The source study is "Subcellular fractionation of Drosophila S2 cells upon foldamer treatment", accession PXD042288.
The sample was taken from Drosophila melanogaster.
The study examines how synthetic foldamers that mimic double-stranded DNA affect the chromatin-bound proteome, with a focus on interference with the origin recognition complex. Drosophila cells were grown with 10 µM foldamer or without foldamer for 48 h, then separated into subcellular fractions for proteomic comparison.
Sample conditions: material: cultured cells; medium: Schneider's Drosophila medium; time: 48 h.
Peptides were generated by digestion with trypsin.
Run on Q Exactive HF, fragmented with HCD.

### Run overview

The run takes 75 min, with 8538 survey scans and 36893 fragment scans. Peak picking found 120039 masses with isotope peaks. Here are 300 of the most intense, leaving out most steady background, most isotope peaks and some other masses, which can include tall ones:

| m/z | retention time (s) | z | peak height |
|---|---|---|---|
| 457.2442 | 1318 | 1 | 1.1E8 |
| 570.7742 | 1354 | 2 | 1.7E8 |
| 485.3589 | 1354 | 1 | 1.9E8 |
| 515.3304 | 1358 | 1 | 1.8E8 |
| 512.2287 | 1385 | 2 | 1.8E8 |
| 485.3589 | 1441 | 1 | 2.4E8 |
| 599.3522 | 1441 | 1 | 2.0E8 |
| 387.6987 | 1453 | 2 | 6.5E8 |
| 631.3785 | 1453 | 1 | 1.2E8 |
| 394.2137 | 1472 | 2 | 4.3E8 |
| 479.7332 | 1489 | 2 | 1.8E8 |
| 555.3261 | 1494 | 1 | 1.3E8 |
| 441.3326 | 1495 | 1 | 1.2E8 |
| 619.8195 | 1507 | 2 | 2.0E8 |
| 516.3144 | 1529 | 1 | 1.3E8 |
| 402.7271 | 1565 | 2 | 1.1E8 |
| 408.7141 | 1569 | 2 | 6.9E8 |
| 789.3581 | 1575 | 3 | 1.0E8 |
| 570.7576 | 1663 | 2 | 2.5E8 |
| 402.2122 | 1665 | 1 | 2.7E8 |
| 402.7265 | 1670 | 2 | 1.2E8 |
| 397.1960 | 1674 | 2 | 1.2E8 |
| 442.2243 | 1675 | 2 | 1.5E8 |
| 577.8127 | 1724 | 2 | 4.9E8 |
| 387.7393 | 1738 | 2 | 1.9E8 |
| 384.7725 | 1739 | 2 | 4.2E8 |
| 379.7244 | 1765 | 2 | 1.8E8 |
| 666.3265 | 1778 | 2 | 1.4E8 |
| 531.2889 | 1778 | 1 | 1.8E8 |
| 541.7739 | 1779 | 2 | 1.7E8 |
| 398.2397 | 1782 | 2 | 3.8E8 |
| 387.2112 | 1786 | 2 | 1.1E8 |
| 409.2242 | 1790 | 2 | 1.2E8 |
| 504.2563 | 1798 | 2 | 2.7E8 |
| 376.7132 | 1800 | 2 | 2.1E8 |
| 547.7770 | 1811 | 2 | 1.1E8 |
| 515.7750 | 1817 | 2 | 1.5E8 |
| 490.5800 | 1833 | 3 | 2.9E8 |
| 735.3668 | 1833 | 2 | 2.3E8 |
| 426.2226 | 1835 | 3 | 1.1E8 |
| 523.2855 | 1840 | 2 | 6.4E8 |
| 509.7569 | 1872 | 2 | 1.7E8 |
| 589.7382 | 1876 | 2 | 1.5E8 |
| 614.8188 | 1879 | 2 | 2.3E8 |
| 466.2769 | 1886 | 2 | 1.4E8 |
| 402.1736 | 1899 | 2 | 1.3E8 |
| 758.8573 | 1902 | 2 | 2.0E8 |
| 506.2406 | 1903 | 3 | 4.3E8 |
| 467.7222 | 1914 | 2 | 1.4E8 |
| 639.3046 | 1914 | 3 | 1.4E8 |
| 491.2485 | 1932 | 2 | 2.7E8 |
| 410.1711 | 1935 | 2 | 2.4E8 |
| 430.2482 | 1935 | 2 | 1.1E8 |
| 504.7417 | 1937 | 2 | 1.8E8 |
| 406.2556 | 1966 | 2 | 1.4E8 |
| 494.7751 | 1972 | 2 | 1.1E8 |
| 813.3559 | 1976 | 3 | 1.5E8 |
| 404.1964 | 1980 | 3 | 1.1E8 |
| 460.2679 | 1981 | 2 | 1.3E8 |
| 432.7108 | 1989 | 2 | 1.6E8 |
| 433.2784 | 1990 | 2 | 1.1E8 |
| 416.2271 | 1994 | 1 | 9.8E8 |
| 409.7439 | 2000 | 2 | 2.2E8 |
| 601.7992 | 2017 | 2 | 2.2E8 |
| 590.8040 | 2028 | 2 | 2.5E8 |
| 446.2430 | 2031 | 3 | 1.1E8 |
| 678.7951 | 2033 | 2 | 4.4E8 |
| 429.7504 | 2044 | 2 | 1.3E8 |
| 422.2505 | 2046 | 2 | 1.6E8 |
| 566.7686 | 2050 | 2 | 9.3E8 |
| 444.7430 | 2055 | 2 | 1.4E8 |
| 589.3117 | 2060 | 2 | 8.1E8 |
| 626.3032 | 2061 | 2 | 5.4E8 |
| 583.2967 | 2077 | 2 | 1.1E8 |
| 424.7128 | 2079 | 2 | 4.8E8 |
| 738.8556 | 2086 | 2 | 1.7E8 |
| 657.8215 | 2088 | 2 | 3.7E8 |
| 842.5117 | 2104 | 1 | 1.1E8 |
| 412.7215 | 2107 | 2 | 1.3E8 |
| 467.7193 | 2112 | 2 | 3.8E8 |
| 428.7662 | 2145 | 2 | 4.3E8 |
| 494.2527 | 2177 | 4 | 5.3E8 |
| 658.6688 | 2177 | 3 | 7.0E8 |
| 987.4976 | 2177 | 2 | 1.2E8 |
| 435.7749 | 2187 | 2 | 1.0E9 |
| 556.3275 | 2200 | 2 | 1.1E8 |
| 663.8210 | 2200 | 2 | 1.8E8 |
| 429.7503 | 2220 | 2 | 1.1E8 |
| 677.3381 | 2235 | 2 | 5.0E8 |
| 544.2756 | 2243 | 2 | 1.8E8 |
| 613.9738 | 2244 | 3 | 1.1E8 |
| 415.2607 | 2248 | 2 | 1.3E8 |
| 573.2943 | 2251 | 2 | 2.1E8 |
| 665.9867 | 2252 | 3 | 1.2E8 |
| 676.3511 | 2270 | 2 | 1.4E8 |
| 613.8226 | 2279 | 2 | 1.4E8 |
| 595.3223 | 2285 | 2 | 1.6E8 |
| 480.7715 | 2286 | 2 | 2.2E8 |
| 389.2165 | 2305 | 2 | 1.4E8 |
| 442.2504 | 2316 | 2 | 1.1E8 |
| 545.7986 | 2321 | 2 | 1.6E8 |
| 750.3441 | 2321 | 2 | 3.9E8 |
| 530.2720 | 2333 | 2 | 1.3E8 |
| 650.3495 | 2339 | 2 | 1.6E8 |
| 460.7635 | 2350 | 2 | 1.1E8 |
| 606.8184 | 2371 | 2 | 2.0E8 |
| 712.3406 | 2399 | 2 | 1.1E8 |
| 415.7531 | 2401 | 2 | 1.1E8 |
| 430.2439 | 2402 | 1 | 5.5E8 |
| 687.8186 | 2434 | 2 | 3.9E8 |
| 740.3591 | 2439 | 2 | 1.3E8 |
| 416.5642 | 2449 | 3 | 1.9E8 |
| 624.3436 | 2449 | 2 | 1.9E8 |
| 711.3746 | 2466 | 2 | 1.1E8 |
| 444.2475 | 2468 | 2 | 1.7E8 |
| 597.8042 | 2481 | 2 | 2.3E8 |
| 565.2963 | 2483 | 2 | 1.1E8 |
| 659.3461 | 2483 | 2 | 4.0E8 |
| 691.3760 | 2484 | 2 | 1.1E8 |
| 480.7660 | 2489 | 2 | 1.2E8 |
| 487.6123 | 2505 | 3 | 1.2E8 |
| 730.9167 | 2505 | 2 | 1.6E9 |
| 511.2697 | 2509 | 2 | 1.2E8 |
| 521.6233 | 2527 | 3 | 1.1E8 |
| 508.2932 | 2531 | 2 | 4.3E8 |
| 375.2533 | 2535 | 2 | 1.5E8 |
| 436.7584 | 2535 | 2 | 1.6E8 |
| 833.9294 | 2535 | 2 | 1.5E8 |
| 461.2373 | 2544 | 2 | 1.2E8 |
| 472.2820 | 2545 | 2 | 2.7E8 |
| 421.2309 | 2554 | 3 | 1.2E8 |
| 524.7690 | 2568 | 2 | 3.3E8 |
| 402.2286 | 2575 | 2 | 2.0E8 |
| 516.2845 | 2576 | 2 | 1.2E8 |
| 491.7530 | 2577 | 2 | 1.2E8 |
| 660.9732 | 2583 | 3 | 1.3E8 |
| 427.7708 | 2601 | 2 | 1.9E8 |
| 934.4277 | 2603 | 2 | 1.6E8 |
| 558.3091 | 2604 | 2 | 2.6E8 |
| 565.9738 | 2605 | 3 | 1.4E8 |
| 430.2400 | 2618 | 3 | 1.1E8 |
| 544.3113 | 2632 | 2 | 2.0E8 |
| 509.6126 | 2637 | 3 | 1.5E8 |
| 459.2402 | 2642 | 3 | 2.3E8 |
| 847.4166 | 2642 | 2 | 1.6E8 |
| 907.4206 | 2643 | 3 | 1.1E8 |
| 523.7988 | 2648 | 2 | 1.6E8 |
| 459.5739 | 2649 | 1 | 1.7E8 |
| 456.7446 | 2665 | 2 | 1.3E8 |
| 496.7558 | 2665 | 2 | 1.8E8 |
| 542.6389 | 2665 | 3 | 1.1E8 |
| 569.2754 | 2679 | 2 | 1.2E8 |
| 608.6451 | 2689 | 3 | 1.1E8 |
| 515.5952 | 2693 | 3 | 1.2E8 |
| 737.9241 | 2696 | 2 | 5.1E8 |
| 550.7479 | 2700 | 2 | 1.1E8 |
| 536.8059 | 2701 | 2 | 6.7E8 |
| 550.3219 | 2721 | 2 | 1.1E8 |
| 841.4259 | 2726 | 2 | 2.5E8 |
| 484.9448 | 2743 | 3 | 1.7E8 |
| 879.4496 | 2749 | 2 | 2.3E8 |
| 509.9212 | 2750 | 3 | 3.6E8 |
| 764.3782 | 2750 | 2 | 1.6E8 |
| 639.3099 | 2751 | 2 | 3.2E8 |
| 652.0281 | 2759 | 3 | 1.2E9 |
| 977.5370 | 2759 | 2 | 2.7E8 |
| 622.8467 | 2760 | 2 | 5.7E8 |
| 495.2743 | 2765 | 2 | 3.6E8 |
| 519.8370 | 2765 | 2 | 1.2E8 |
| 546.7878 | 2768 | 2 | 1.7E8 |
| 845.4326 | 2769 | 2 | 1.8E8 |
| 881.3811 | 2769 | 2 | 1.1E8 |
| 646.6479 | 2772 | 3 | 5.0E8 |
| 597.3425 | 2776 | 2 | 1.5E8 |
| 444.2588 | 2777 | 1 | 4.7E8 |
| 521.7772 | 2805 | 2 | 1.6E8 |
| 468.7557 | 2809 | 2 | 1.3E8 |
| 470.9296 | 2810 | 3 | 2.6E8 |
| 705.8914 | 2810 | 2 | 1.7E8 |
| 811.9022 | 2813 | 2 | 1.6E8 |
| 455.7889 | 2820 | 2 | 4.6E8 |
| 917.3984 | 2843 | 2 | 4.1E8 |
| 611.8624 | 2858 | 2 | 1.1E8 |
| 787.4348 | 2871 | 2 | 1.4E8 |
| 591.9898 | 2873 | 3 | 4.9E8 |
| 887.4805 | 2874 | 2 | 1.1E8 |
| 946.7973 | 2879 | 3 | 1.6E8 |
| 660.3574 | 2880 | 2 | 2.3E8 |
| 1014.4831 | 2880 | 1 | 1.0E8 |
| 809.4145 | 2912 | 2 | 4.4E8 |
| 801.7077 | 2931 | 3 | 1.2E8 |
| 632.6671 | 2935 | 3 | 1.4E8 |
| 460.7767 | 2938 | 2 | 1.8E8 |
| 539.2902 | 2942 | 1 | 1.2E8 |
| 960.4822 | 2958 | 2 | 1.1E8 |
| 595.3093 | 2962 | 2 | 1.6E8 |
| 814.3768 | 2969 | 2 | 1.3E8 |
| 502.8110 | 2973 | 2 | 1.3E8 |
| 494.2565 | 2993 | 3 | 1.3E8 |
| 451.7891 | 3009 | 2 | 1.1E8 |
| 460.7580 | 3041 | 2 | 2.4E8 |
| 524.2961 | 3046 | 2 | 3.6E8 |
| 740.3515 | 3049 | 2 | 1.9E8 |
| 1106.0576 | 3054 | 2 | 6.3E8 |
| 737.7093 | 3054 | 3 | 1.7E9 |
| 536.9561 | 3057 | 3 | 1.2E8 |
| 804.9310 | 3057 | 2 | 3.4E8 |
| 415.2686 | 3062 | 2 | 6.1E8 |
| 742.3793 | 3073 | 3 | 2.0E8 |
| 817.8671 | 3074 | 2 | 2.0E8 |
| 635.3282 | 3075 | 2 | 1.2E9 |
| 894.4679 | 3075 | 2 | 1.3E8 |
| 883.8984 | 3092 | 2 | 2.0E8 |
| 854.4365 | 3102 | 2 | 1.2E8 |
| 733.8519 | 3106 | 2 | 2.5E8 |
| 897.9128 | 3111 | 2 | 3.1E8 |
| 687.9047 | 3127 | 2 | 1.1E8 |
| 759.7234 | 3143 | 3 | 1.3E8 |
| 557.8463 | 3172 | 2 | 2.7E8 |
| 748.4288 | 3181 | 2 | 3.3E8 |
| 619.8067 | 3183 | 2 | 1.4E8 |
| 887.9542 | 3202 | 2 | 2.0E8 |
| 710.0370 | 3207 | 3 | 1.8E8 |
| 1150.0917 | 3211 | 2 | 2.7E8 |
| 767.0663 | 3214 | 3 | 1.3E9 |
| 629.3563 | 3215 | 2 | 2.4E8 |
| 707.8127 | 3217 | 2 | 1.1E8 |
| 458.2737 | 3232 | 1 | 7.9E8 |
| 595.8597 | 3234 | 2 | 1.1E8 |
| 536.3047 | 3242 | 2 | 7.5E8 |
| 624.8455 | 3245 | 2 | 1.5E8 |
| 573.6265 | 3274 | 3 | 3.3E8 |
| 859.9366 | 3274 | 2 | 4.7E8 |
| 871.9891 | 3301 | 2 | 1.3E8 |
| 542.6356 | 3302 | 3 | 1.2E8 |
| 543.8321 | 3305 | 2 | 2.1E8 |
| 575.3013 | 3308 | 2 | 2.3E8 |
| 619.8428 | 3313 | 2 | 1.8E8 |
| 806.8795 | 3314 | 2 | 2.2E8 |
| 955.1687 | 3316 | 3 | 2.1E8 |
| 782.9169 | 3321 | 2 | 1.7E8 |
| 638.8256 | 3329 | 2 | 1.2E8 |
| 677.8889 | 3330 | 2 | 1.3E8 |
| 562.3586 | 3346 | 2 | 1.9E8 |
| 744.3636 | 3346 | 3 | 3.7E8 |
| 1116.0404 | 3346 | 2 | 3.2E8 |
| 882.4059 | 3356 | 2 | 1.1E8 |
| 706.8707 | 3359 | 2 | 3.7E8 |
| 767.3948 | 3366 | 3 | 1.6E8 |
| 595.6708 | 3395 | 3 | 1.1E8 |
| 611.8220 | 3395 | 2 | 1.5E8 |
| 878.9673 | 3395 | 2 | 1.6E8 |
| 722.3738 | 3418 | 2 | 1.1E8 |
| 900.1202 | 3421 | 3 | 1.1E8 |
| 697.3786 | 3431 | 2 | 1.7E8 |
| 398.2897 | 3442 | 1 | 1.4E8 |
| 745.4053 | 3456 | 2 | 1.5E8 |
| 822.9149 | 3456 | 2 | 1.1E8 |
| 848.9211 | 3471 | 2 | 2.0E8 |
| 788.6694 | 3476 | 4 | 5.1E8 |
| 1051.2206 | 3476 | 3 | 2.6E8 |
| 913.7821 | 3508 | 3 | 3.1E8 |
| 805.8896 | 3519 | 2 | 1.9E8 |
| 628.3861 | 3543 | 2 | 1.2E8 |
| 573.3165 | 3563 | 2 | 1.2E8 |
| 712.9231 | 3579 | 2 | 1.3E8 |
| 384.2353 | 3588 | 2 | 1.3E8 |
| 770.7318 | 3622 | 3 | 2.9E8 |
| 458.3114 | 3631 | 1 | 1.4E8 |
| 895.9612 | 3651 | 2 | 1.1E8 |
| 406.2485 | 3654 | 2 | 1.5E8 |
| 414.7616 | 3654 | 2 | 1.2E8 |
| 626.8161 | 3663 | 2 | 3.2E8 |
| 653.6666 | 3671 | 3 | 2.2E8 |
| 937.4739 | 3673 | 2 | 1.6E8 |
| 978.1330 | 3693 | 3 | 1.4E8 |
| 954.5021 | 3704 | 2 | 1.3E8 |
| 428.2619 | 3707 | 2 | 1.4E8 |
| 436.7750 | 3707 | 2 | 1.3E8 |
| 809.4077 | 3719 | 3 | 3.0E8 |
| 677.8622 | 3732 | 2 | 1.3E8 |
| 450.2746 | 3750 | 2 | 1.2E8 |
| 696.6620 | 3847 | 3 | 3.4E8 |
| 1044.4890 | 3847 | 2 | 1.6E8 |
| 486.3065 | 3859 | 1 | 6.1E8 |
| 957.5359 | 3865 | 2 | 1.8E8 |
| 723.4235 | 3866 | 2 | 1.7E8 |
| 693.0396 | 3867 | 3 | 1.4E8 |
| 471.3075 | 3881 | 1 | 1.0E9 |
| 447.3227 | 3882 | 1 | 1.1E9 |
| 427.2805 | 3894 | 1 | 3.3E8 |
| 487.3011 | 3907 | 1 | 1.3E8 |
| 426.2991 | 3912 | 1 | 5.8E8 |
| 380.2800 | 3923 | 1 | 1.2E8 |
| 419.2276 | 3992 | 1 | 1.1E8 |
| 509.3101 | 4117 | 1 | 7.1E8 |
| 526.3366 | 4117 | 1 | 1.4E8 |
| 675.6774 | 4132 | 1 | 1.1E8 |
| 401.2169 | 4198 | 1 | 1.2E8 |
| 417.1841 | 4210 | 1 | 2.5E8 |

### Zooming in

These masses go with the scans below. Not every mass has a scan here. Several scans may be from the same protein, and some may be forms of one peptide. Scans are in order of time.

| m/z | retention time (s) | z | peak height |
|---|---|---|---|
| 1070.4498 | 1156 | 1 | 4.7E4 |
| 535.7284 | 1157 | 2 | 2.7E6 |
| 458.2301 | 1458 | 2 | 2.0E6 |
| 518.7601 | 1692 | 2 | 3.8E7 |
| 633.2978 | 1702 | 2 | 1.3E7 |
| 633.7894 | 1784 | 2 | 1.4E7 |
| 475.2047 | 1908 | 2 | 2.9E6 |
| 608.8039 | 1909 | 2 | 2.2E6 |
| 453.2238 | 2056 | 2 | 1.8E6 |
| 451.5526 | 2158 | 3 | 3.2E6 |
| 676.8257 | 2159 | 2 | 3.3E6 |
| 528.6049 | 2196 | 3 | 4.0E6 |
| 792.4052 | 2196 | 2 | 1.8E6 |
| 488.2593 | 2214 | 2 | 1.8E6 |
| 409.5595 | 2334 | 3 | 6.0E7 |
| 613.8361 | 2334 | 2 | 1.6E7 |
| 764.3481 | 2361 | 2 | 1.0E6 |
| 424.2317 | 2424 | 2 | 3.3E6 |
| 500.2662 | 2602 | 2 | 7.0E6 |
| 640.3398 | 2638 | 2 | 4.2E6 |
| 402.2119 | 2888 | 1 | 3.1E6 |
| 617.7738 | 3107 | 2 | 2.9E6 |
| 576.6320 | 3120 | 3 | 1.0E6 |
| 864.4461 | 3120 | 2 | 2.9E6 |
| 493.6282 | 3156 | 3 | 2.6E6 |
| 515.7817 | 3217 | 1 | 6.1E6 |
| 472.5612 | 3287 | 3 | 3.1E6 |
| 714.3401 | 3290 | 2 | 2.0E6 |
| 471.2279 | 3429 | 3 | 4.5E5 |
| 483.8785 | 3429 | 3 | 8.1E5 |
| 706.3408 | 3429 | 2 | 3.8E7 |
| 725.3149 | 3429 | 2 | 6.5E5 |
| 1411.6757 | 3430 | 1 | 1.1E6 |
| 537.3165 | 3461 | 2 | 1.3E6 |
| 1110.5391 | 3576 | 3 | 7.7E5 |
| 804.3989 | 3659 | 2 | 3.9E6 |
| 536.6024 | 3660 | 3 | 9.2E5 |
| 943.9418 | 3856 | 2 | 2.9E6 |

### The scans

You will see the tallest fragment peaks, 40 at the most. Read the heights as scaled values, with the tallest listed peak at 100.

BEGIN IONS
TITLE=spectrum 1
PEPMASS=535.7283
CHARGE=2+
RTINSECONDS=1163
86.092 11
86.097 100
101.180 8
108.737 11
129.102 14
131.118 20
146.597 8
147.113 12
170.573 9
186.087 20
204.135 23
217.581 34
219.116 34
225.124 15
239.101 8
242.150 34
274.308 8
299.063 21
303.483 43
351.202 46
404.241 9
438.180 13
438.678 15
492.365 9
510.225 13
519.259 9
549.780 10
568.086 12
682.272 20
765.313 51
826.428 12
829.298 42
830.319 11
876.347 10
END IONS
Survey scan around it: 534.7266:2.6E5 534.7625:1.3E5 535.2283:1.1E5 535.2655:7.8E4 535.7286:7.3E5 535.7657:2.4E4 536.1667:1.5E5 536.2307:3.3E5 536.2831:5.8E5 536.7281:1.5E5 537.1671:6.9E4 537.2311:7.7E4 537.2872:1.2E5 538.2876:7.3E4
Match: IQM(ox)GDEM(ox)SK (99%)
Ion assignments: immonium L/I (86.097) | y1-18 (129.102) | y1 (147.113) | b2-17 (225.124) | b2 (242.150) | y4 (510.225) | y6 (682.272) | y7-64 (765.313) | y7 (829.298)

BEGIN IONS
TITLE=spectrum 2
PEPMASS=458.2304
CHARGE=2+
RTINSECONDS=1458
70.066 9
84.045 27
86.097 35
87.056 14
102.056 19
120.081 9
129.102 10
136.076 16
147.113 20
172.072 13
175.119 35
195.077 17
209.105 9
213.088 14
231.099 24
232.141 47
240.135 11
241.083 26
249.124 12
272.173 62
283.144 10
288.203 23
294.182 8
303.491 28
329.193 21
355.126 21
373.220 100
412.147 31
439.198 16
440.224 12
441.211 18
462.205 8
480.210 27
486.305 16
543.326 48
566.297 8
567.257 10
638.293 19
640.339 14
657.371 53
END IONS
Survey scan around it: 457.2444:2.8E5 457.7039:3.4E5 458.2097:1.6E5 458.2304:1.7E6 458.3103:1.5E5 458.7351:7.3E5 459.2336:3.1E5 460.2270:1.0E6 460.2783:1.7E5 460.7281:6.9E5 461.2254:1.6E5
Match: EENGITPR (99%)
Ion assignments: immonium P (70.066) | immonium E-18 (84.045) | immonium L/I (86.097) | immonium N (87.056) | a1 (102.056) | int. NG (172.072) | y1 (175.119) | a2 (231.099) | b2-18 (241.083) | y2 (272.173) | b3-18 (355.126) | y3 (373.220) | b4-18 (412.147) | y4 (486.305) | y5 (543.326) | y6-17 (640.339) | y6 (657.371)

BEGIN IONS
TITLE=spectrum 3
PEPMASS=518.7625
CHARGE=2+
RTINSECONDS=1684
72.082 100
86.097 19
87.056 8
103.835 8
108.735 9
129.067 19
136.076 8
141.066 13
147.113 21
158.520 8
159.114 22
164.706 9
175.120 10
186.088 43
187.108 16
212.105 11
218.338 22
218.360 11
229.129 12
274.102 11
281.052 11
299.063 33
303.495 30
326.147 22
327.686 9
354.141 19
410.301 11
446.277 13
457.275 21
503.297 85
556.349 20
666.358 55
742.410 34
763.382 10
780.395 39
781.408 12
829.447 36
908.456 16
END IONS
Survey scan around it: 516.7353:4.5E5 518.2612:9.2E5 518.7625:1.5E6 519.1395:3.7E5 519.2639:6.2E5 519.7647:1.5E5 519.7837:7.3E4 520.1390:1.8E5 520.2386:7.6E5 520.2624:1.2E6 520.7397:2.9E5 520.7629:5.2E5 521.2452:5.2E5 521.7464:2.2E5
Match: AGGANYGTGIR (99%)
Ion assignments: immonium L/I (86.097) | immonium N (87.056) | b2 (129.067) | immonium Y (136.076) | y1 (175.120) | b3 (186.088) | b5-17 (354.141) | y4 (446.277) | y5 (503.297) | y6 (666.358) | y7-17 (763.382) | y7 (780.395) | y9 (908.456)

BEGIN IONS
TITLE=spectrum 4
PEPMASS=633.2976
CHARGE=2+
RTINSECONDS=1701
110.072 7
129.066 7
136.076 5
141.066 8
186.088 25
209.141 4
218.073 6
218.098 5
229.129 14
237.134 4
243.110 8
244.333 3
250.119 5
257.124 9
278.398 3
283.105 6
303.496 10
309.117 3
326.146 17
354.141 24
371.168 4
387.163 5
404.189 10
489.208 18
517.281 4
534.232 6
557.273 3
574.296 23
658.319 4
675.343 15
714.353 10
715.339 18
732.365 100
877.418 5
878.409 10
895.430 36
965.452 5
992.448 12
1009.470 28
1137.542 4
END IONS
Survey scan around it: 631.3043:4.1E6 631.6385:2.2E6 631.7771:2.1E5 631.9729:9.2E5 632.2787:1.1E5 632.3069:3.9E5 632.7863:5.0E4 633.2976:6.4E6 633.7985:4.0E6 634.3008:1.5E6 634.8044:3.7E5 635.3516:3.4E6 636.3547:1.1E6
Compared with scan 3, this peptide measures about 229.07 Da heavier. Shared peaks include scan 3's b2 and b3. Shifted by that mass: that scan's y1 to 404.189 (y3 here), y4 to 675.343 (y6 here), y5 to 732.365 (y7 here), y6 to 895.430 (y8 here), y7 to 1009.470 (y9 here).
Match: AGGANYGTGIRDN (99%)
Ion assignments: b2 (129.066) | immonium Y (136.076) | b3 (186.088) | a4 (229.129) | int. GAN (243.110) | b4 (257.124) | b5-17 (354.141) | b5 (371.168) | y3-17 (387.163) | y3 (404.189) | y4 (517.281) | b6 (534.232) | y5-17 (557.273) | y5 (574.296) | y6-17 (658.319) | y6 (675.343) | y7-18 (714.353) | y7-17 (715.339) | y7 (732.365) | y8-18 (877.418) | y8-17 (878.409) | y8 (895.430) | y9-17 (992.448) | y9 (1009.470) | y11 (1137.542)

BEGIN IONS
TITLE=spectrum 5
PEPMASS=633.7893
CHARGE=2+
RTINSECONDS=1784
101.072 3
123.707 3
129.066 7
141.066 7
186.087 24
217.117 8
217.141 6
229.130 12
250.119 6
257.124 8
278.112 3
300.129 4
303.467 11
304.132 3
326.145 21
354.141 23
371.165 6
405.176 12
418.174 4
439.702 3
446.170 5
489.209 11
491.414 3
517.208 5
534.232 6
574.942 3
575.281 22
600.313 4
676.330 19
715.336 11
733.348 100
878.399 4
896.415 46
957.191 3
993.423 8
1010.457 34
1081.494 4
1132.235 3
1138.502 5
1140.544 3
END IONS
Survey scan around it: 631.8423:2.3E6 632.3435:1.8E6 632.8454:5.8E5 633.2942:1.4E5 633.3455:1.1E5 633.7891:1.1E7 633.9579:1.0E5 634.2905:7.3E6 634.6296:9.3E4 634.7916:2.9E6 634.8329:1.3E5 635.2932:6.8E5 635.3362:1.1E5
Against scan 4, this peptide measures about 0.98 Da heavier. Recurring here: scan 4's b2, b3, b4, b5 and b6. Shifted by that mass: that scan's y3 to 405.176, y5 to 575.281, y6 to 676.330, y7 to 733.348, y8 to 896.415.
Match: AGGANYGTGIRDN(deam) (98%)
Ion assignments: a2 (101.072) | b2 (129.066) | b3 (186.087) | a4 (229.130) | int. NY-28 (250.119) | b4 (257.124) | int. NY (278.112) | int. GGAN (300.129) | b5-17 (354.141) | b5 (371.165) | y3 (405.176) | y8-18^2+ (439.702) | b6-17 (517.208) | b6 (534.232) | y5 (575.281) | y6 (676.330) | y7-18 (715.336) | y7 (733.348) | y8-18 (878.399) | y8 (896.415) | y9-17 (993.423) | y9 (1010.457) | y10 (1081.494) | y11 (1138.502)

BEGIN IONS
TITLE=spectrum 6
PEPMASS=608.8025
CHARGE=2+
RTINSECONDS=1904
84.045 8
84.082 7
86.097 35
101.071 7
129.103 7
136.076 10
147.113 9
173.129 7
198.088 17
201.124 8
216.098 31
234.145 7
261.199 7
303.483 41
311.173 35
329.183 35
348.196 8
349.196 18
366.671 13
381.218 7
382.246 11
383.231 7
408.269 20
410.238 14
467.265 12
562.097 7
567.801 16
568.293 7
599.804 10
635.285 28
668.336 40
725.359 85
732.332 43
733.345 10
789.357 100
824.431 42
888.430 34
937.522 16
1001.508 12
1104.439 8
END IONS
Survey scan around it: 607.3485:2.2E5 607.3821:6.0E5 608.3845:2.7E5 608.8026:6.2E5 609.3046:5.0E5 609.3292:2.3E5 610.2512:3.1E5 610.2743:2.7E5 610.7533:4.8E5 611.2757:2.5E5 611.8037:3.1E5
Match: QSLVGPPESM(ox)R (99%)
Ion assignments: immonium E-18 (84.045) | immonium L/I (86.097) | a1 (101.071) | int. SL-28 (173.129) | b2-18 (198.088) | int. SL (201.124) | b2 (216.098) | b3-18 (311.173) | b3 (329.183) | y6^2+ (366.671) | b4-18 (410.238) | b5-18 (467.265) | precursor-18^2+ (599.804) | y5 (635.285) | y6-64 (668.336) | y7-64 (725.359) | y6 (732.332) | y7 (789.357) | y8-64 (824.431) | y8 (888.430) | y9 (1001.508)

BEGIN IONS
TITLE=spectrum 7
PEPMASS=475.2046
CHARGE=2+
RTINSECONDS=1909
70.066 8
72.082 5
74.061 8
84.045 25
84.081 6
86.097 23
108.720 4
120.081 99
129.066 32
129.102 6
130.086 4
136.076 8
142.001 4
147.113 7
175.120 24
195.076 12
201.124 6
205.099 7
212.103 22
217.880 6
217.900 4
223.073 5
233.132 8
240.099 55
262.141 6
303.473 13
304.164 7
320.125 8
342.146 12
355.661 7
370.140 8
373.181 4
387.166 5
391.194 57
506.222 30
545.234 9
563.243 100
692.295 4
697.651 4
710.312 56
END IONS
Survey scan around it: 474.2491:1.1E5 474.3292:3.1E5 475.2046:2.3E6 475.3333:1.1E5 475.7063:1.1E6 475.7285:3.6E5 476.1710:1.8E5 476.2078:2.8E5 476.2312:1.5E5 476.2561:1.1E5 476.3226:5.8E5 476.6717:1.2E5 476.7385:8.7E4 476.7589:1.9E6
Match: (pyro)-QQFGDSER (99%)
Ion assignments: a1 (84.045) | immonium F (120.081) | y1 (175.120) | int. FG (205.099) | a2 (212.103) | b2-17 (223.073) | b2 (240.099) | y2 (304.164) | int. FGD (320.125) | y6^2+ (355.661) | b3-17 (370.140) | y3-18 (373.181) | b3 (387.166) | y3 (391.194) | y4 (506.222) | y5-18 (545.234) | y5 (563.243) | y6 (710.312)

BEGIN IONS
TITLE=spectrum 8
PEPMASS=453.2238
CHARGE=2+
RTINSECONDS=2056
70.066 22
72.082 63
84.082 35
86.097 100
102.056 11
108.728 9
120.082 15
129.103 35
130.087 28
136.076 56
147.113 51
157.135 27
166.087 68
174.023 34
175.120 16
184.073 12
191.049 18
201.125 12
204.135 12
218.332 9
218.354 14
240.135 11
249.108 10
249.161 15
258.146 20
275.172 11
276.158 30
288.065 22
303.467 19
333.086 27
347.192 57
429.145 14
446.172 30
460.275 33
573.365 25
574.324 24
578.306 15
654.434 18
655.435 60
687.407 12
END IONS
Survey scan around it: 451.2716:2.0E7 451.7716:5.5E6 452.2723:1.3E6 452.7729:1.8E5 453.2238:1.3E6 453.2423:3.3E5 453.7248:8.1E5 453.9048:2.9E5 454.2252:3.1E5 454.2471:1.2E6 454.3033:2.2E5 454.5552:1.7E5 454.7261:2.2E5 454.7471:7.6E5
Match: no peptide assigned

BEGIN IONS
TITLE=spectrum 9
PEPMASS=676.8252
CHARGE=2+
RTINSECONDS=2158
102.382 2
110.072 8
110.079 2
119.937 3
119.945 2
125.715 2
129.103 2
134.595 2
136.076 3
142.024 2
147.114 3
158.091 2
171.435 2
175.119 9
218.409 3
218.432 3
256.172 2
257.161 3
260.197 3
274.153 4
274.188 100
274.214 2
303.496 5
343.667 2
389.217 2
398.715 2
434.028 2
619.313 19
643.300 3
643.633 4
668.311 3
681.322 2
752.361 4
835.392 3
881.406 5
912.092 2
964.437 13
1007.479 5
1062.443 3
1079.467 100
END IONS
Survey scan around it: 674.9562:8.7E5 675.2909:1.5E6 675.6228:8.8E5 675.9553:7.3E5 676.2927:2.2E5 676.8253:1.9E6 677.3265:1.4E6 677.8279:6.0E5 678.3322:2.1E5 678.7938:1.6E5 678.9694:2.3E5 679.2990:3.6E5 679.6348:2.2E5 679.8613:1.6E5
Match: DSIREAYEDVR (99%)
Ion assignments: immonium Y (136.076) | y1-17 (158.091) | y1 (175.119) | y2-17 (257.161) | y2 (274.188) | y3 (389.217) | y10^2+ (619.313) | precursor-17^2+ (668.311) | y5 (681.322) | y6 (752.361) | b7 (835.392) | y7 (881.406) | b8 (964.437) | b9-17 (1062.443) | b9 (1079.467)

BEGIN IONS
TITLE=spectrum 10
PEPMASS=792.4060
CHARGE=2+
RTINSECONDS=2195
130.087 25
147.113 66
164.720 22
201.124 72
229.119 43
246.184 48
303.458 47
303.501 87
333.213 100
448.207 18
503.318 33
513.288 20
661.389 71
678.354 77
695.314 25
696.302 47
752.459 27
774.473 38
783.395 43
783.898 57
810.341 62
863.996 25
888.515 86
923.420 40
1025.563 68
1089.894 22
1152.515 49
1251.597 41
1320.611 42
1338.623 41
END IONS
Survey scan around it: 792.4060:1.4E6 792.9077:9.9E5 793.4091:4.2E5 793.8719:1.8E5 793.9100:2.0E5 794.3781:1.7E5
Match: DISDQHNLGTAVSVK (99%)
Ion assignments: y1-17 (130.087) | y1 (147.113) | a2 (201.124) | b2 (229.119) | y2 (246.184) | y3 (333.213) | y5 (503.318) | y10^2+ (513.288) | y7 (661.389) | y13^2+ (678.354) | b6 (696.302) | y8 (774.473) | precursor-18^2+ (783.395) | precursor-17^2+ (783.898) | b7 (810.341) | y9 (888.515) | b8 (923.420) | y10 (1025.563) | b11 (1152.515) | b12 (1251.597) | b13-18 (1320.611) | b13 (1338.623)

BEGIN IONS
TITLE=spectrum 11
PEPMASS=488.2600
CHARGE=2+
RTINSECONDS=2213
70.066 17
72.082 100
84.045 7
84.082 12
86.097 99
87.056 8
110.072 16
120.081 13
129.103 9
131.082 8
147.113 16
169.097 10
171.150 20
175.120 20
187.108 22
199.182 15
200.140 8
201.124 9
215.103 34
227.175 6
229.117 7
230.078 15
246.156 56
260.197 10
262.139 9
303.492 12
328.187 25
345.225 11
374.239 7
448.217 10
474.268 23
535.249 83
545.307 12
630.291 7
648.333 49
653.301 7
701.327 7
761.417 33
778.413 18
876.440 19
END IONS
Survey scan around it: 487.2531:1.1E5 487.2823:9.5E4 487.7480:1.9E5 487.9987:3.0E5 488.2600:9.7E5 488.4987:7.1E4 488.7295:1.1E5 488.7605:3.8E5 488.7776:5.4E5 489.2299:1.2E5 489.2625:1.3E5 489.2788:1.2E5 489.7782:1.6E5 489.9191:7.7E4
Match: VDLLSSDAR (99%)
Ion assignments: immonium V (72.082) | immonium L/I (86.097) | y1 (175.120) | a2 (187.108) | int. LL-28 (199.182) | int. LS (201.124) | b2 (215.103) | int. LL (227.175) | int. DL (229.117) | y2 (246.156) | b3 (328.187) | y4 (448.217) | y5 (535.249) | y6 (648.333) | y7 (761.417) | y8 (876.440)

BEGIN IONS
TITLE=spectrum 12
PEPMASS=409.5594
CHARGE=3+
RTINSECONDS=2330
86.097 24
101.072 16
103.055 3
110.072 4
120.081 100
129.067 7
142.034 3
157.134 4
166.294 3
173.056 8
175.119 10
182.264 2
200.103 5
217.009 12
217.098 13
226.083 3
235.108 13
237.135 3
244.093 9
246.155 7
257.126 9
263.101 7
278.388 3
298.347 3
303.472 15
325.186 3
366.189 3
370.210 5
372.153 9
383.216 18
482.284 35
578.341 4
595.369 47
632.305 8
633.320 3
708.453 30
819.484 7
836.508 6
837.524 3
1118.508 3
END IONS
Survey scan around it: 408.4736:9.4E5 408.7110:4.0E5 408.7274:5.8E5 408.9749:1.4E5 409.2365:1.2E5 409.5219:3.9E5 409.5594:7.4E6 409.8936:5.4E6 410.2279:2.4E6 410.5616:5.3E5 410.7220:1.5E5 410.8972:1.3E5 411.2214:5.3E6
Match: FDGAQIIVHAR (99%)
Ion assignments: immonium L/I (86.097) | immonium Q (101.072) | immonium H (110.072) | immonium F (120.081) | int. GA (129.067) | int. DG (173.056) | y1 (175.119) | int. AQ (200.103) | a2 (235.108) | int. VH (237.135) | int. DGA (244.093) | y2 (246.155) | int. GAQ (257.126) | b2 (263.101) | y3-17 (366.189) | int. GAQI (370.210) | int. DGAQ (372.153) | y3 (383.216) | y4 (482.284) | y5-17 (578.341) | y5 (595.369) | b6 (632.305) | y6 (708.453) | y7-17 (819.484) | y7 (836.508)

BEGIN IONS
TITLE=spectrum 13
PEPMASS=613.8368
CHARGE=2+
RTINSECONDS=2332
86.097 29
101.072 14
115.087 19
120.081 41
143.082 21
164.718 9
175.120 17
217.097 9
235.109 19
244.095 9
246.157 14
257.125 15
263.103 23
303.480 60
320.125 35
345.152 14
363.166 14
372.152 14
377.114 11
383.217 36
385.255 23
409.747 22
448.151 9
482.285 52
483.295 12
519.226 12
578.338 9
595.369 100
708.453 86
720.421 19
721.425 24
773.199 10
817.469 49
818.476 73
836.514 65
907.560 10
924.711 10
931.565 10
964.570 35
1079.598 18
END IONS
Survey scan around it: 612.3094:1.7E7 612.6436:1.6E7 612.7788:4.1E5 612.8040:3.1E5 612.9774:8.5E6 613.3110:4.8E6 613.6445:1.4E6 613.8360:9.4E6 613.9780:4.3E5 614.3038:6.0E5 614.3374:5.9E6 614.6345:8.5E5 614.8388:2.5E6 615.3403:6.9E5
Same neutral mass as scan 12, at another charge and at about the same time. The peaks in common include scan 12's b2, y1, y2, y3, y4, y5, y6 and y7.
Match: FDGAQIIVHAR (99%)
Ion assignments: immonium L/I (86.097) | immonium Q (101.072) | immonium F (120.081) | y1 (175.120) | a2 (235.109) | int. DGA (244.095) | y2 (246.157) | int. GAQ (257.125) | b2 (263.103) | b3 (320.125) | int. DGAQ (372.152) | y3 (383.217) | y4 (482.285) | b5 (519.226) | y5-17 (578.338) | y5 (595.369) | y6 (708.453) | y7 (836.514) | y9 (964.570) | y10 (1079.598)

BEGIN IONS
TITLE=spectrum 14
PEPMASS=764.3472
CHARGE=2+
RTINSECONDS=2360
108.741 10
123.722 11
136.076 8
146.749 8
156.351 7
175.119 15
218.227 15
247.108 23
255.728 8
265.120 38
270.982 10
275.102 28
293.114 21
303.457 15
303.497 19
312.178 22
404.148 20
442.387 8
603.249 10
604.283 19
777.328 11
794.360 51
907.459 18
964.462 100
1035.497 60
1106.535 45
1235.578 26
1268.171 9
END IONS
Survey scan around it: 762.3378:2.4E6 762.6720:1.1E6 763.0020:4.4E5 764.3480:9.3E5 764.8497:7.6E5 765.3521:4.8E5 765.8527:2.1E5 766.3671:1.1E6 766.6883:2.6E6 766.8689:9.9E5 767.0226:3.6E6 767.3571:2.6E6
Match: not identified

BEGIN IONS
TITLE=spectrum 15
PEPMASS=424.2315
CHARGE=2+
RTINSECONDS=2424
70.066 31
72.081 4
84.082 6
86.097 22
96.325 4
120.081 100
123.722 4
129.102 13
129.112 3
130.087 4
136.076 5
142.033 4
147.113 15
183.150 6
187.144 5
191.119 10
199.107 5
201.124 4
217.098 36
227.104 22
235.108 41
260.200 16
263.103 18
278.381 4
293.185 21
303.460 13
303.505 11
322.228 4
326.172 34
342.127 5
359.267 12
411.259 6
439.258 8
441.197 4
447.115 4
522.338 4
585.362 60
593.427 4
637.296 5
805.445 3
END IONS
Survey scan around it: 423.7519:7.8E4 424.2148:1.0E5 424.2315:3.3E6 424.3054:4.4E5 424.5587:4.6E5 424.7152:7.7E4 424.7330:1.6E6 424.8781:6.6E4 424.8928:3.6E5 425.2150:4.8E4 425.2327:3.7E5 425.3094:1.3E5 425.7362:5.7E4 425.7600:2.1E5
Match: FDPEVLK (95%)
Ion assignments: immonium P (70.066) | immonium V (72.081) | immonium K-17 (84.082) | immonium L/I (86.097) | immonium F (120.081) | y1-18 (129.102) | y1-17 (130.087) | y1 (147.113) | int. PE-28 (199.107) | int. PE (227.104) | a2 (235.108) | y2 (260.200) | b2 (263.103) | y5^2+ (293.185) | int. PEV (326.172) | y3 (359.267) | int. PEVL (439.258) | int. DPEV (441.197) | y5 (585.362)

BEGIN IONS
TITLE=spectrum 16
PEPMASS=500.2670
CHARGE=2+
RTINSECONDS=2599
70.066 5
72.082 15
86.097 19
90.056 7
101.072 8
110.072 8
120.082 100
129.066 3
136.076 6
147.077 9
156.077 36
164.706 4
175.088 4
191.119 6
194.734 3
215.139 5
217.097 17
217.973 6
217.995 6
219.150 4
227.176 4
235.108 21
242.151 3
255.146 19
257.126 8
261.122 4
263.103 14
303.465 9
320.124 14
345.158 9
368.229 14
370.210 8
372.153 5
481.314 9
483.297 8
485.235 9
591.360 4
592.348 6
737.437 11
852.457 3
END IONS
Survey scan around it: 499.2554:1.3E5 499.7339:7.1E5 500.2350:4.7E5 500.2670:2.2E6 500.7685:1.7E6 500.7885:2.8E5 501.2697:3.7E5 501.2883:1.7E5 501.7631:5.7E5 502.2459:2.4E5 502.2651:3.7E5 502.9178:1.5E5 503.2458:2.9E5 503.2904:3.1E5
Relative to scan 12, the neutral mass is about 227.14 Da lighter. The peaks in common include scan 12's b2. Moved by the same mass: that scan's y3 to 156.077 (y1 here), y4 to 255.146 (y2 here), y5 to 368.229 (y3 here), y6 to 481.314 (y4 here).
Match: FDGAQIIVH (99%)
Ion assignments: immonium V (72.082) | immonium L/I (86.097) | immonium Q (101.072) | immonium H (110.072) | immonium F (120.082) | int. GA (129.066) | y1 (156.077) | int. II (227.176) | a2 (235.108) | int. QI (242.151) | y2 (255.146) | int. GAQ (257.126) | b2 (263.103) | b3 (320.124) | y3 (368.229) | int. GAQI (370.210) | int. DGAQ (372.153) | y4 (481.314) | y5-17 (592.348) | y7 (737.437) | y8 (852.457)

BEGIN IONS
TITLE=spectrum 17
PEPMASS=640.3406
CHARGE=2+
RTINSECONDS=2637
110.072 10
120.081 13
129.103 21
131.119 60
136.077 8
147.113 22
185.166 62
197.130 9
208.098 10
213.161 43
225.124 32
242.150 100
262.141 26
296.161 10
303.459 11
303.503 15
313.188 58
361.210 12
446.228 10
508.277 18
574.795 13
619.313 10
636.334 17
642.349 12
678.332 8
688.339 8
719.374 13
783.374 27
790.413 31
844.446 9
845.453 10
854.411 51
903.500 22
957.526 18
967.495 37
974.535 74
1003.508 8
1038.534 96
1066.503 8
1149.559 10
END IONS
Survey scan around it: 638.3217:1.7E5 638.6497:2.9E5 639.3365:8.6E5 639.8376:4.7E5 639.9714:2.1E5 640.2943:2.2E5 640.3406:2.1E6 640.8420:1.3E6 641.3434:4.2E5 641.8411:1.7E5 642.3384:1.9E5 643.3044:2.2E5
Match: LQALAM(ox)QFVDK (99%)
Ion assignments: immonium F (120.081) | y1-18 (129.103) | y1 (147.113) | b2-17 (225.124) | b2 (242.150) | y2 (262.141) | b3-17 (296.161) | b3 (313.188) | y3 (361.210) | y4 (508.277) | y10-18^2+ (574.795) | y5-17 (619.313) | y5 (636.334) | y6-64 (719.374) | y6 (783.374) | y7-64 (790.413) | y7 (854.411) | y8-64 (903.500) | y8 (967.495) | y9-64 (974.535) | y9 (1038.534) | y10-17 (1149.559)

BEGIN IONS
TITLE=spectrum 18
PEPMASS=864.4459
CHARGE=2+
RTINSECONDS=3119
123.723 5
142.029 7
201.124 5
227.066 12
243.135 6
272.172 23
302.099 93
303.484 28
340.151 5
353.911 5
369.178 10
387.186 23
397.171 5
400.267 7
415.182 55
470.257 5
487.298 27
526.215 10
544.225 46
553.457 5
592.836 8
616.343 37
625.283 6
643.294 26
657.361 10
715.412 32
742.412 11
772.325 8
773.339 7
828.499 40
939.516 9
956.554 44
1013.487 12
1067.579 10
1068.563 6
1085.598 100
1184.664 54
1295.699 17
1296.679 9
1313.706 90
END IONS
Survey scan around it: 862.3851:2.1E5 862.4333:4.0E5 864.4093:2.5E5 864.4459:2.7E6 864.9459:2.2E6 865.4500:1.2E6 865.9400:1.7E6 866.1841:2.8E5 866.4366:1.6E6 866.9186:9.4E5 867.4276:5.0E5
Match: (ac)-SDGIEVEQLVESKPR (99%)
Ion assignments: b2-18 (227.066) | int. IE (243.135) | y2 (272.172) | b3 (302.099) | a4 (387.186) | b4-18 (397.171) | y3 (400.267) | b4 (415.182) | y4 (487.298) | b5-18 (526.215) | b5 (544.225) | y10^2+ (592.836) | y5 (616.343) | b6-18 (625.283) | b6 (643.294) | y11^2+ (657.361) | y6 (715.412) | y13^2+ (742.412) | y7 (828.499) | y8 (956.554) | b9 (1013.487) | y9-18 (1067.579) | y9-17 (1068.563) | y9 (1085.598) | y10 (1184.664) | y11-18 (1295.699) | y11-17 (1296.679) | y11 (1313.706)

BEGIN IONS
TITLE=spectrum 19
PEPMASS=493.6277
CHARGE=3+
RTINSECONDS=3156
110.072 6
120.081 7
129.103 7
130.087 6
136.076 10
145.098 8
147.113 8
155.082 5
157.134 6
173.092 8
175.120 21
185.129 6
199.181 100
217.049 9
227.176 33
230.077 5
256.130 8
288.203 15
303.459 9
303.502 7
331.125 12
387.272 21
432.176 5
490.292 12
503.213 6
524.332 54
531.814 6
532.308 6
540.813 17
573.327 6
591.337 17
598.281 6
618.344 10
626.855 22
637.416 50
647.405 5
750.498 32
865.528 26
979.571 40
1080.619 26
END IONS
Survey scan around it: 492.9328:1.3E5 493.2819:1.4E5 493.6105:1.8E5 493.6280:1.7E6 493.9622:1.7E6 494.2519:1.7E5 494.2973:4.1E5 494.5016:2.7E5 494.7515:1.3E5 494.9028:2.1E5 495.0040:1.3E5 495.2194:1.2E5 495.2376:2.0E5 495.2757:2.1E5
Match: LLATTNDILHVIR (99%)
Ion assignments: immonium H (110.072) | int. AT-28 (145.098) | int. AT-18 (155.082) | int. LA-28 (157.134) | int. AT (173.092) | y1 (175.120) | int. LA (185.129) | a2 (199.181) | b2 (227.176) | int. ND (230.077) | y2 (288.203) | int. TND (331.125) | y3 (387.272) | int. TTND (432.176) | y8^2+ (490.292) | y4 (524.332) | y9-18^2+ (531.814) | y9^2+ (540.813) | y10^2+ (591.337) | y11-17^2+ (618.344) | y11^2+ (626.855) | y5 (637.416) | y6 (750.498) | y7 (865.528) | y8 (979.571) | y9 (1080.619)

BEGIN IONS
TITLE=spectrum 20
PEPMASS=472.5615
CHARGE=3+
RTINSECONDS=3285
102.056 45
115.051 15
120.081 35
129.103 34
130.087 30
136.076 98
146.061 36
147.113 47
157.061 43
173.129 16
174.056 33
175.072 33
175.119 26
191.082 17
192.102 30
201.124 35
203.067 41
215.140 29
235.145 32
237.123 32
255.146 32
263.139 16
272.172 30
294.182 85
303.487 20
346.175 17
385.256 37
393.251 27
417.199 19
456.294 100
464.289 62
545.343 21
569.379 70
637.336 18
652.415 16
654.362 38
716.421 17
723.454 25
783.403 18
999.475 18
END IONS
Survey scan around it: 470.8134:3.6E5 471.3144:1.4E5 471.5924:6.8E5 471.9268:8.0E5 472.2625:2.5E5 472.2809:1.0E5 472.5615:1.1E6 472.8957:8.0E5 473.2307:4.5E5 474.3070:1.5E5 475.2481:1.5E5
Match: SDLTDTEW(kyn)AVFK (90%)
Ion assignments: immonium E (102.056) | immonium F (120.081) | y1-18 (129.103) | y1-17 (130.087) | y1 (147.113) | a2 (175.072) | b2 (203.067) | y2 (294.182) | y3 (393.251) | b4 (417.199) | y4 (464.289) | y5-17 (637.336) | y5 (654.362) | y6 (783.403) | y8 (999.475)

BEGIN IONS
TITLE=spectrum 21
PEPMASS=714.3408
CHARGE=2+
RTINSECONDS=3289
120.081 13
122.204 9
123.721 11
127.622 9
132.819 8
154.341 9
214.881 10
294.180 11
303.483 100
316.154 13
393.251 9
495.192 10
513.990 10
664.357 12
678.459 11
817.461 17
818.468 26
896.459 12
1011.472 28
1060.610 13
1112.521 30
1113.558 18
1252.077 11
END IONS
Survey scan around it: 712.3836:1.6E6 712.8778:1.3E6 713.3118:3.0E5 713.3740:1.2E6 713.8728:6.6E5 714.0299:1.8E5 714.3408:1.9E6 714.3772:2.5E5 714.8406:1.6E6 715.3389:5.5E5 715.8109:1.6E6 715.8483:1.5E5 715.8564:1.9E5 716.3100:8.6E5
Match: SDLTDTEW(ox)AVFK (35%); or other (65%)
Ion assignments: immonium F (120.081) | y2 (294.180) | b3 (316.154) | y3 (393.251) | y7 (896.459) | y8 (1011.472) | y9 (1112.521)

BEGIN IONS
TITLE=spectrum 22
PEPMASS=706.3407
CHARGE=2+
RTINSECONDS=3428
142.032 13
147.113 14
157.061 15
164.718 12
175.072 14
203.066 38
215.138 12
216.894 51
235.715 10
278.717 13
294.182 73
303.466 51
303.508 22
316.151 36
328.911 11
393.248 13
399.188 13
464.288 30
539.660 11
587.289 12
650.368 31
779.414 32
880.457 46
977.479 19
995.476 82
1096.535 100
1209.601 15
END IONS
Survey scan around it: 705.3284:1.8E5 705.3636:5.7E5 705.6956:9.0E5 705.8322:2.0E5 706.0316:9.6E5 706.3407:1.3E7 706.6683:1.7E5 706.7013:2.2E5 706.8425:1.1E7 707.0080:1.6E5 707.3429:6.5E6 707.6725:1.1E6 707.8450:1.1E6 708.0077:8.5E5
Relative to scan 20, this peptide measures about 4.00 Da lighter. Recurring here: scan 20's b2, y1, y2, y3 and y4. Moved by the same mass: scan 20's y5 to 650.368, y6 to 779.414, y8 to 995.476.
Match: SDLTDTEWAVFK (99%)
Ion assignments: y1 (147.113) | a2 (175.072) | b2 (203.066) | int. LT (215.138) | y2 (294.182) | b3 (316.151) | y3 (393.248) | b4-18 (399.188) | y4 (464.288) | y5 (650.368) | y6 (779.414) | y7 (880.457) | y8-18 (977.479) | y8 (995.476) | y9 (1096.535) | y10 (1209.601)

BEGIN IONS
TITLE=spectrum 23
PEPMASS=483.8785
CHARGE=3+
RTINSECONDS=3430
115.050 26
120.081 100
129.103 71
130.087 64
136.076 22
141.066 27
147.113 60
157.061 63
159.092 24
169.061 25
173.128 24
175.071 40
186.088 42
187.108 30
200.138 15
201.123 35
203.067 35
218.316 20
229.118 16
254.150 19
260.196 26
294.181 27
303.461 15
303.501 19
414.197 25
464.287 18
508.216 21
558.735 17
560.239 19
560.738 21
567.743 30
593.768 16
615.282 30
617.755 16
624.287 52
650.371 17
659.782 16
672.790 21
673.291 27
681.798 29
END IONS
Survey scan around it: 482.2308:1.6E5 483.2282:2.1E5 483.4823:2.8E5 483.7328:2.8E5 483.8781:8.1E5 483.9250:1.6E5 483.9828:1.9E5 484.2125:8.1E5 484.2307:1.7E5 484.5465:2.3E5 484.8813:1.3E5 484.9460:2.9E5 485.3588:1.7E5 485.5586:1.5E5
Compared with scan 22, the neutral mass is about 37.95 Da heavier. Recurring here: that scan's b2, y1, y2, y4 and y5.
Match: SDLTDTEWAVFK plus a calcium ion in place of two protons (+37.947 Da), site not determined (90%)
Ion assignments: immonium F (120.081) | y1-18 (129.103) | y1-17 (130.087) | y1 (147.113) | immonium W (159.092) | a2 (175.071) | int. DL-28 (201.123) | b2 (203.067) | int. DL (229.118) | y2 (294.181) | y4 (464.287) | y8-18^2+ (508.216) | y9-18^2+ (558.735) | y9^2+ (567.743) | y10-18^2+ (615.282) | y10^2+ (624.287) | y5 (650.371) | y11-18^2+ (672.790) | y11-17^2+ (673.291) | y11^2+ (681.798)

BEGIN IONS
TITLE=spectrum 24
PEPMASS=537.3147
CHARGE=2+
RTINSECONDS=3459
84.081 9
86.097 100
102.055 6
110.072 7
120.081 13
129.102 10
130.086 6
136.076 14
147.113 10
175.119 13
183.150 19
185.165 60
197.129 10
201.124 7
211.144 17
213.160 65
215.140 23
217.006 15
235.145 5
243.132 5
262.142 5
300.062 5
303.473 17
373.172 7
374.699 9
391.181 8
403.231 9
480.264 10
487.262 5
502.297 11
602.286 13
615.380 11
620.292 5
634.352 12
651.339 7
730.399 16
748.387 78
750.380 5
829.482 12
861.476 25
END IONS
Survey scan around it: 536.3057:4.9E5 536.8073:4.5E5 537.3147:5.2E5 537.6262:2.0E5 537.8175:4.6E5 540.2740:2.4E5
Match: VLLPIFEDK (99%)
Ion assignments: immonium K-17 (84.081) | immonium L/I (86.097) | immonium E (102.055) | immonium F (120.081) | y1-18 (129.102) | y1-17 (130.086) | y1 (147.113) | int. LP-28 (183.150) | a2 (185.165) | int. LP (211.144) | b2 (213.160) | y2 (262.142) | y3-18 (373.172) | y6^2+ (374.699) | y3 (391.181) | int. PIFED (602.286) | y5 (651.339) | y6 (748.387) | y7 (861.476)

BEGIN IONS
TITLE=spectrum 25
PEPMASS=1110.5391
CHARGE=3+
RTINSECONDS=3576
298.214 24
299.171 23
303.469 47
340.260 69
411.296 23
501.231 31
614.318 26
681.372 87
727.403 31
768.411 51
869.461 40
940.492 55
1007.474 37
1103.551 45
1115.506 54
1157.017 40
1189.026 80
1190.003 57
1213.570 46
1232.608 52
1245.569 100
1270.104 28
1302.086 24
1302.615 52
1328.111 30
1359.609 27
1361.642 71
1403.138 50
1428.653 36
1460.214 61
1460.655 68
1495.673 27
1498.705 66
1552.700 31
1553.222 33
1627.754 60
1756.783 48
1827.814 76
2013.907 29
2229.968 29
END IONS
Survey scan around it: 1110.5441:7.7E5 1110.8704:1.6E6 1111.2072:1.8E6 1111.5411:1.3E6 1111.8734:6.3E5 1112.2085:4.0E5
Match: no peptide assigned

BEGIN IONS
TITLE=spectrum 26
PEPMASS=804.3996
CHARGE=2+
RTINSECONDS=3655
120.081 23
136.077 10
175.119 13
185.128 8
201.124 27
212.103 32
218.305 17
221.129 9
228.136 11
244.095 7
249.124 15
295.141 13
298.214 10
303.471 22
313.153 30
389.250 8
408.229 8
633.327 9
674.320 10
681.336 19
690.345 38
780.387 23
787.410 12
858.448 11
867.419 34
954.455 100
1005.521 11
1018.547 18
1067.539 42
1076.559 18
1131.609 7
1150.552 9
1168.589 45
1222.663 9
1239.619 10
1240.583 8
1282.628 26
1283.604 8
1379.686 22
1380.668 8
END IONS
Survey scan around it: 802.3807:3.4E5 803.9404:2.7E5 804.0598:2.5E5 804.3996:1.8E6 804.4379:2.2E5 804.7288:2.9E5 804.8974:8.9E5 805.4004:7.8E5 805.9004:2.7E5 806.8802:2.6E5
Match: DIPNTLSSFEDLTR (99%)
Ion assignments: immonium F (120.081) | y1 (175.119) | a2 (201.124) | int. PN (212.103) | int. PNT-18 (295.141) | int. PNT (313.153) | y3 (389.250) | y5 (633.327) | y12-18^2+ (681.336) | y12^2+ (690.345) | y6 (780.387) | y7 (867.419) | y8 (954.455) | y9 (1067.539) | y10 (1168.589) | y11 (1282.628) | y12 (1379.686)

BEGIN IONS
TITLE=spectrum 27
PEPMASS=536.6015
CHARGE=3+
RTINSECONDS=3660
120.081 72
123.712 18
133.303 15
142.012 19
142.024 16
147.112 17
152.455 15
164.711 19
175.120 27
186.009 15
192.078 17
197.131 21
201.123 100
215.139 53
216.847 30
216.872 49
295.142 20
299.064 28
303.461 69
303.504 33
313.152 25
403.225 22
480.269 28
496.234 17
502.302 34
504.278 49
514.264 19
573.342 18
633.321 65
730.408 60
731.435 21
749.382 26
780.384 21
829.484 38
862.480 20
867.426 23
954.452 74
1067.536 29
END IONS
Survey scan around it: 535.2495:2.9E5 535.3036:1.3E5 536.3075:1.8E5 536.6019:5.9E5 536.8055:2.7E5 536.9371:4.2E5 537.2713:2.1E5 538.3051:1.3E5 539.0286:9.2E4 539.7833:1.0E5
The same neutral mass as scan 26, at another charge and at about the same time. Recurring here: scan 26's y1, y5, y6, y7, y8 and y9.
Match: DIPNTLSSFEDLTR (99%)
Ion assignments: immonium F (120.081) | y1 (175.120) | a2 (201.123) | int. PNT-18 (295.142) | int. PNT (313.152) | y4 (504.278) | y5 (633.321) | y6 (780.384) | y7 (867.426) | y8 (954.452) | y9 (1067.536)

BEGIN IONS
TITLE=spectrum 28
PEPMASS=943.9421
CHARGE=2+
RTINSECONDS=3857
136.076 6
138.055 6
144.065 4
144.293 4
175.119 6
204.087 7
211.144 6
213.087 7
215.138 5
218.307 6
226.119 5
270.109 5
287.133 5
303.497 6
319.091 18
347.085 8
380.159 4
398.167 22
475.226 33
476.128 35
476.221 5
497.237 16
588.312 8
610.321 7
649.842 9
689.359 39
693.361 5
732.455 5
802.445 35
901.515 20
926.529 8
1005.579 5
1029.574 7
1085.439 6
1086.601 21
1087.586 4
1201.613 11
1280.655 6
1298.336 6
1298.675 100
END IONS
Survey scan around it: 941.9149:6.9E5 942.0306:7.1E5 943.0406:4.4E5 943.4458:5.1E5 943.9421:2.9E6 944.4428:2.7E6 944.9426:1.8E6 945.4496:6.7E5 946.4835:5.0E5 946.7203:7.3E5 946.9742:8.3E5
Match: EHEREM(ox)EQLQRTER (45%); or other (55%)
Ion assignments: y1 (175.119) | y2-17 (287.133) | y5 (689.359) | y6 (802.445) | b8 (1085.439)

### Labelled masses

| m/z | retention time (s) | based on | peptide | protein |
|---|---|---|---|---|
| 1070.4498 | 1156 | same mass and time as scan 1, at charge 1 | IQM(ox)GDEM(ox)SK | Coactosin-like protein (Q8MQZ6) |
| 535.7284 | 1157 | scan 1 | IQM(ox)GDEM(ox)SK | Coactosin-like protein (Q8MQZ6) |
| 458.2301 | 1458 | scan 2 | EENGITPR | eIF3c |
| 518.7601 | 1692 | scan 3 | AGGANYGTGIR | Coactosin-like protein (Q8MQZ6) |
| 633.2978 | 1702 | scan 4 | AGGANYGTGIRDN | Coactosin-like protein (Q8MQZ6) |
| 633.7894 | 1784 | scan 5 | AGGANYGTGIRDN(deam) | Coactosin-like protein (Q8MQZ6) |
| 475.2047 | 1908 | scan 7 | (pyro)-QQFGDSER | Coactosin-like protein (Q8MQZ6) |
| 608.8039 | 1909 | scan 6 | QSLVGPPESM(ox)R | eIF3c |
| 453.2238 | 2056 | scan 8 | unlabelled | - |
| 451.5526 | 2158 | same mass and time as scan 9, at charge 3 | DSIREAYEDVR | Coactosin-like protein (Q8MQZ6) |
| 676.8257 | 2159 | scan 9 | DSIREAYEDVR | Coactosin-like protein (Q8MQZ6) |
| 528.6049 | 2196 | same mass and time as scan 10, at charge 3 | DISDQHNLGTAVSVK | eIF3c |
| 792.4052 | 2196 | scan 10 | DISDQHNLGTAVSVK | eIF3c |
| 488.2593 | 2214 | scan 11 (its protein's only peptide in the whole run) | VDLLSSDAR | NEST:bs33f03 (rests on one peptide) |
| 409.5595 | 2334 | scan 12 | FDGAQIIVHAR | Coactosin-like protein (Q8MQZ6) |
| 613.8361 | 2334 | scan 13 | FDGAQIIVHAR | Coactosin-like protein (Q8MQZ6) |
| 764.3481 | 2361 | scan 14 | unlabelled | - |
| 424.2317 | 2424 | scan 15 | FDPEVLK | eIF3c |
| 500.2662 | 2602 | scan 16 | FDGAQIIVH | Coactosin-like protein (Q8MQZ6) |
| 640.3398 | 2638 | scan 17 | LQALAM(ox)QFVDK | eIF3c |
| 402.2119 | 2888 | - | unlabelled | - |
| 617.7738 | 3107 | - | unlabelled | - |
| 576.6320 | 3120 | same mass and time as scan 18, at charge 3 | (ac)-SDGIEVEQLVESKPR | Coactosin-like protein (Q8MQZ6) |
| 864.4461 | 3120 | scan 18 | (ac)-SDGIEVEQLVESKPR | Coactosin-like protein (Q8MQZ6) |
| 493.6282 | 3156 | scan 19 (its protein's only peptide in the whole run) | LLATTNDILHVIR | RE10908p (Q5BIA9) (rests on one peptide) |
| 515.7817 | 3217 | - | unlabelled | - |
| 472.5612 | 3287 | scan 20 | SDLTDTEW(kyn)AVFK | Coactosin-like protein (Q8MQZ6) |
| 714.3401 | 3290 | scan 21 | SDLTDTEW(ox)AVFK (only a guess) | Coactosin-like protein (Q8MQZ6), if the peptide is right |
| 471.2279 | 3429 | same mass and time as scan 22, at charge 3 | SDLTDTEWAVFK | Coactosin-like protein (Q8MQZ6) |
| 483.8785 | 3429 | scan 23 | SDLTDTEWAVFK, carrying a calcium ion in place of two protons (+37.947 Da) at an undetermined site | Coactosin-like protein (Q8MQZ6) |
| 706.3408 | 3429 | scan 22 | SDLTDTEWAVFK | Coactosin-like protein (Q8MQZ6) |
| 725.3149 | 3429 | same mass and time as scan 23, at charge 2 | SDLTDTEWAVFK with a calcium ion in place of two protons (+37.947 Da); the site is not settled | Coactosin-like protein (Q8MQZ6) |
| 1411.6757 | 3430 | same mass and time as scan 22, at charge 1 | SDLTDTEWAVFK | Coactosin-like protein (Q8MQZ6) |
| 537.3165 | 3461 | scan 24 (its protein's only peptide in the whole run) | VLLPIFEDK | Gp210 (rests on one peptide) |
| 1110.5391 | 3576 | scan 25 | unlabelled | - |
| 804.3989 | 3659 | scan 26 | DIPNTLSSFEDLTR | eIF3c |
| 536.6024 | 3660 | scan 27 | DIPNTLSSFEDLTR | eIF3c |
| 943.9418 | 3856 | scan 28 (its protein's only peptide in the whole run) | EHEREM(ox)EQLQRTER (only a guess) | IP09348p (Q9VKU4), if the peptide is right (rests on one peptide) |

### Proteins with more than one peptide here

- Scans 1, 3, 4, 5, 7, 9, 12, 13, 16, 18, 20, 22 and 23: 9 peptides of Coactosin-like protein (CG6891, Q8MQZ6). These scans cover residues 108-122, 133-166, 175-182, 189-197 and 257-269 of its 269 residues. Scan 21 may belong here too.
- Scans 2, 6, 10, 15, 17, 26 and 27: 6 peptides of Eukaryotic translation initiation factor 3 subunit C (eIF3c, A1ZAX1). These scans cover residues 70-83, 95-102, 338-352, 491-497, 690-700 and 818-828 of its 910 residues.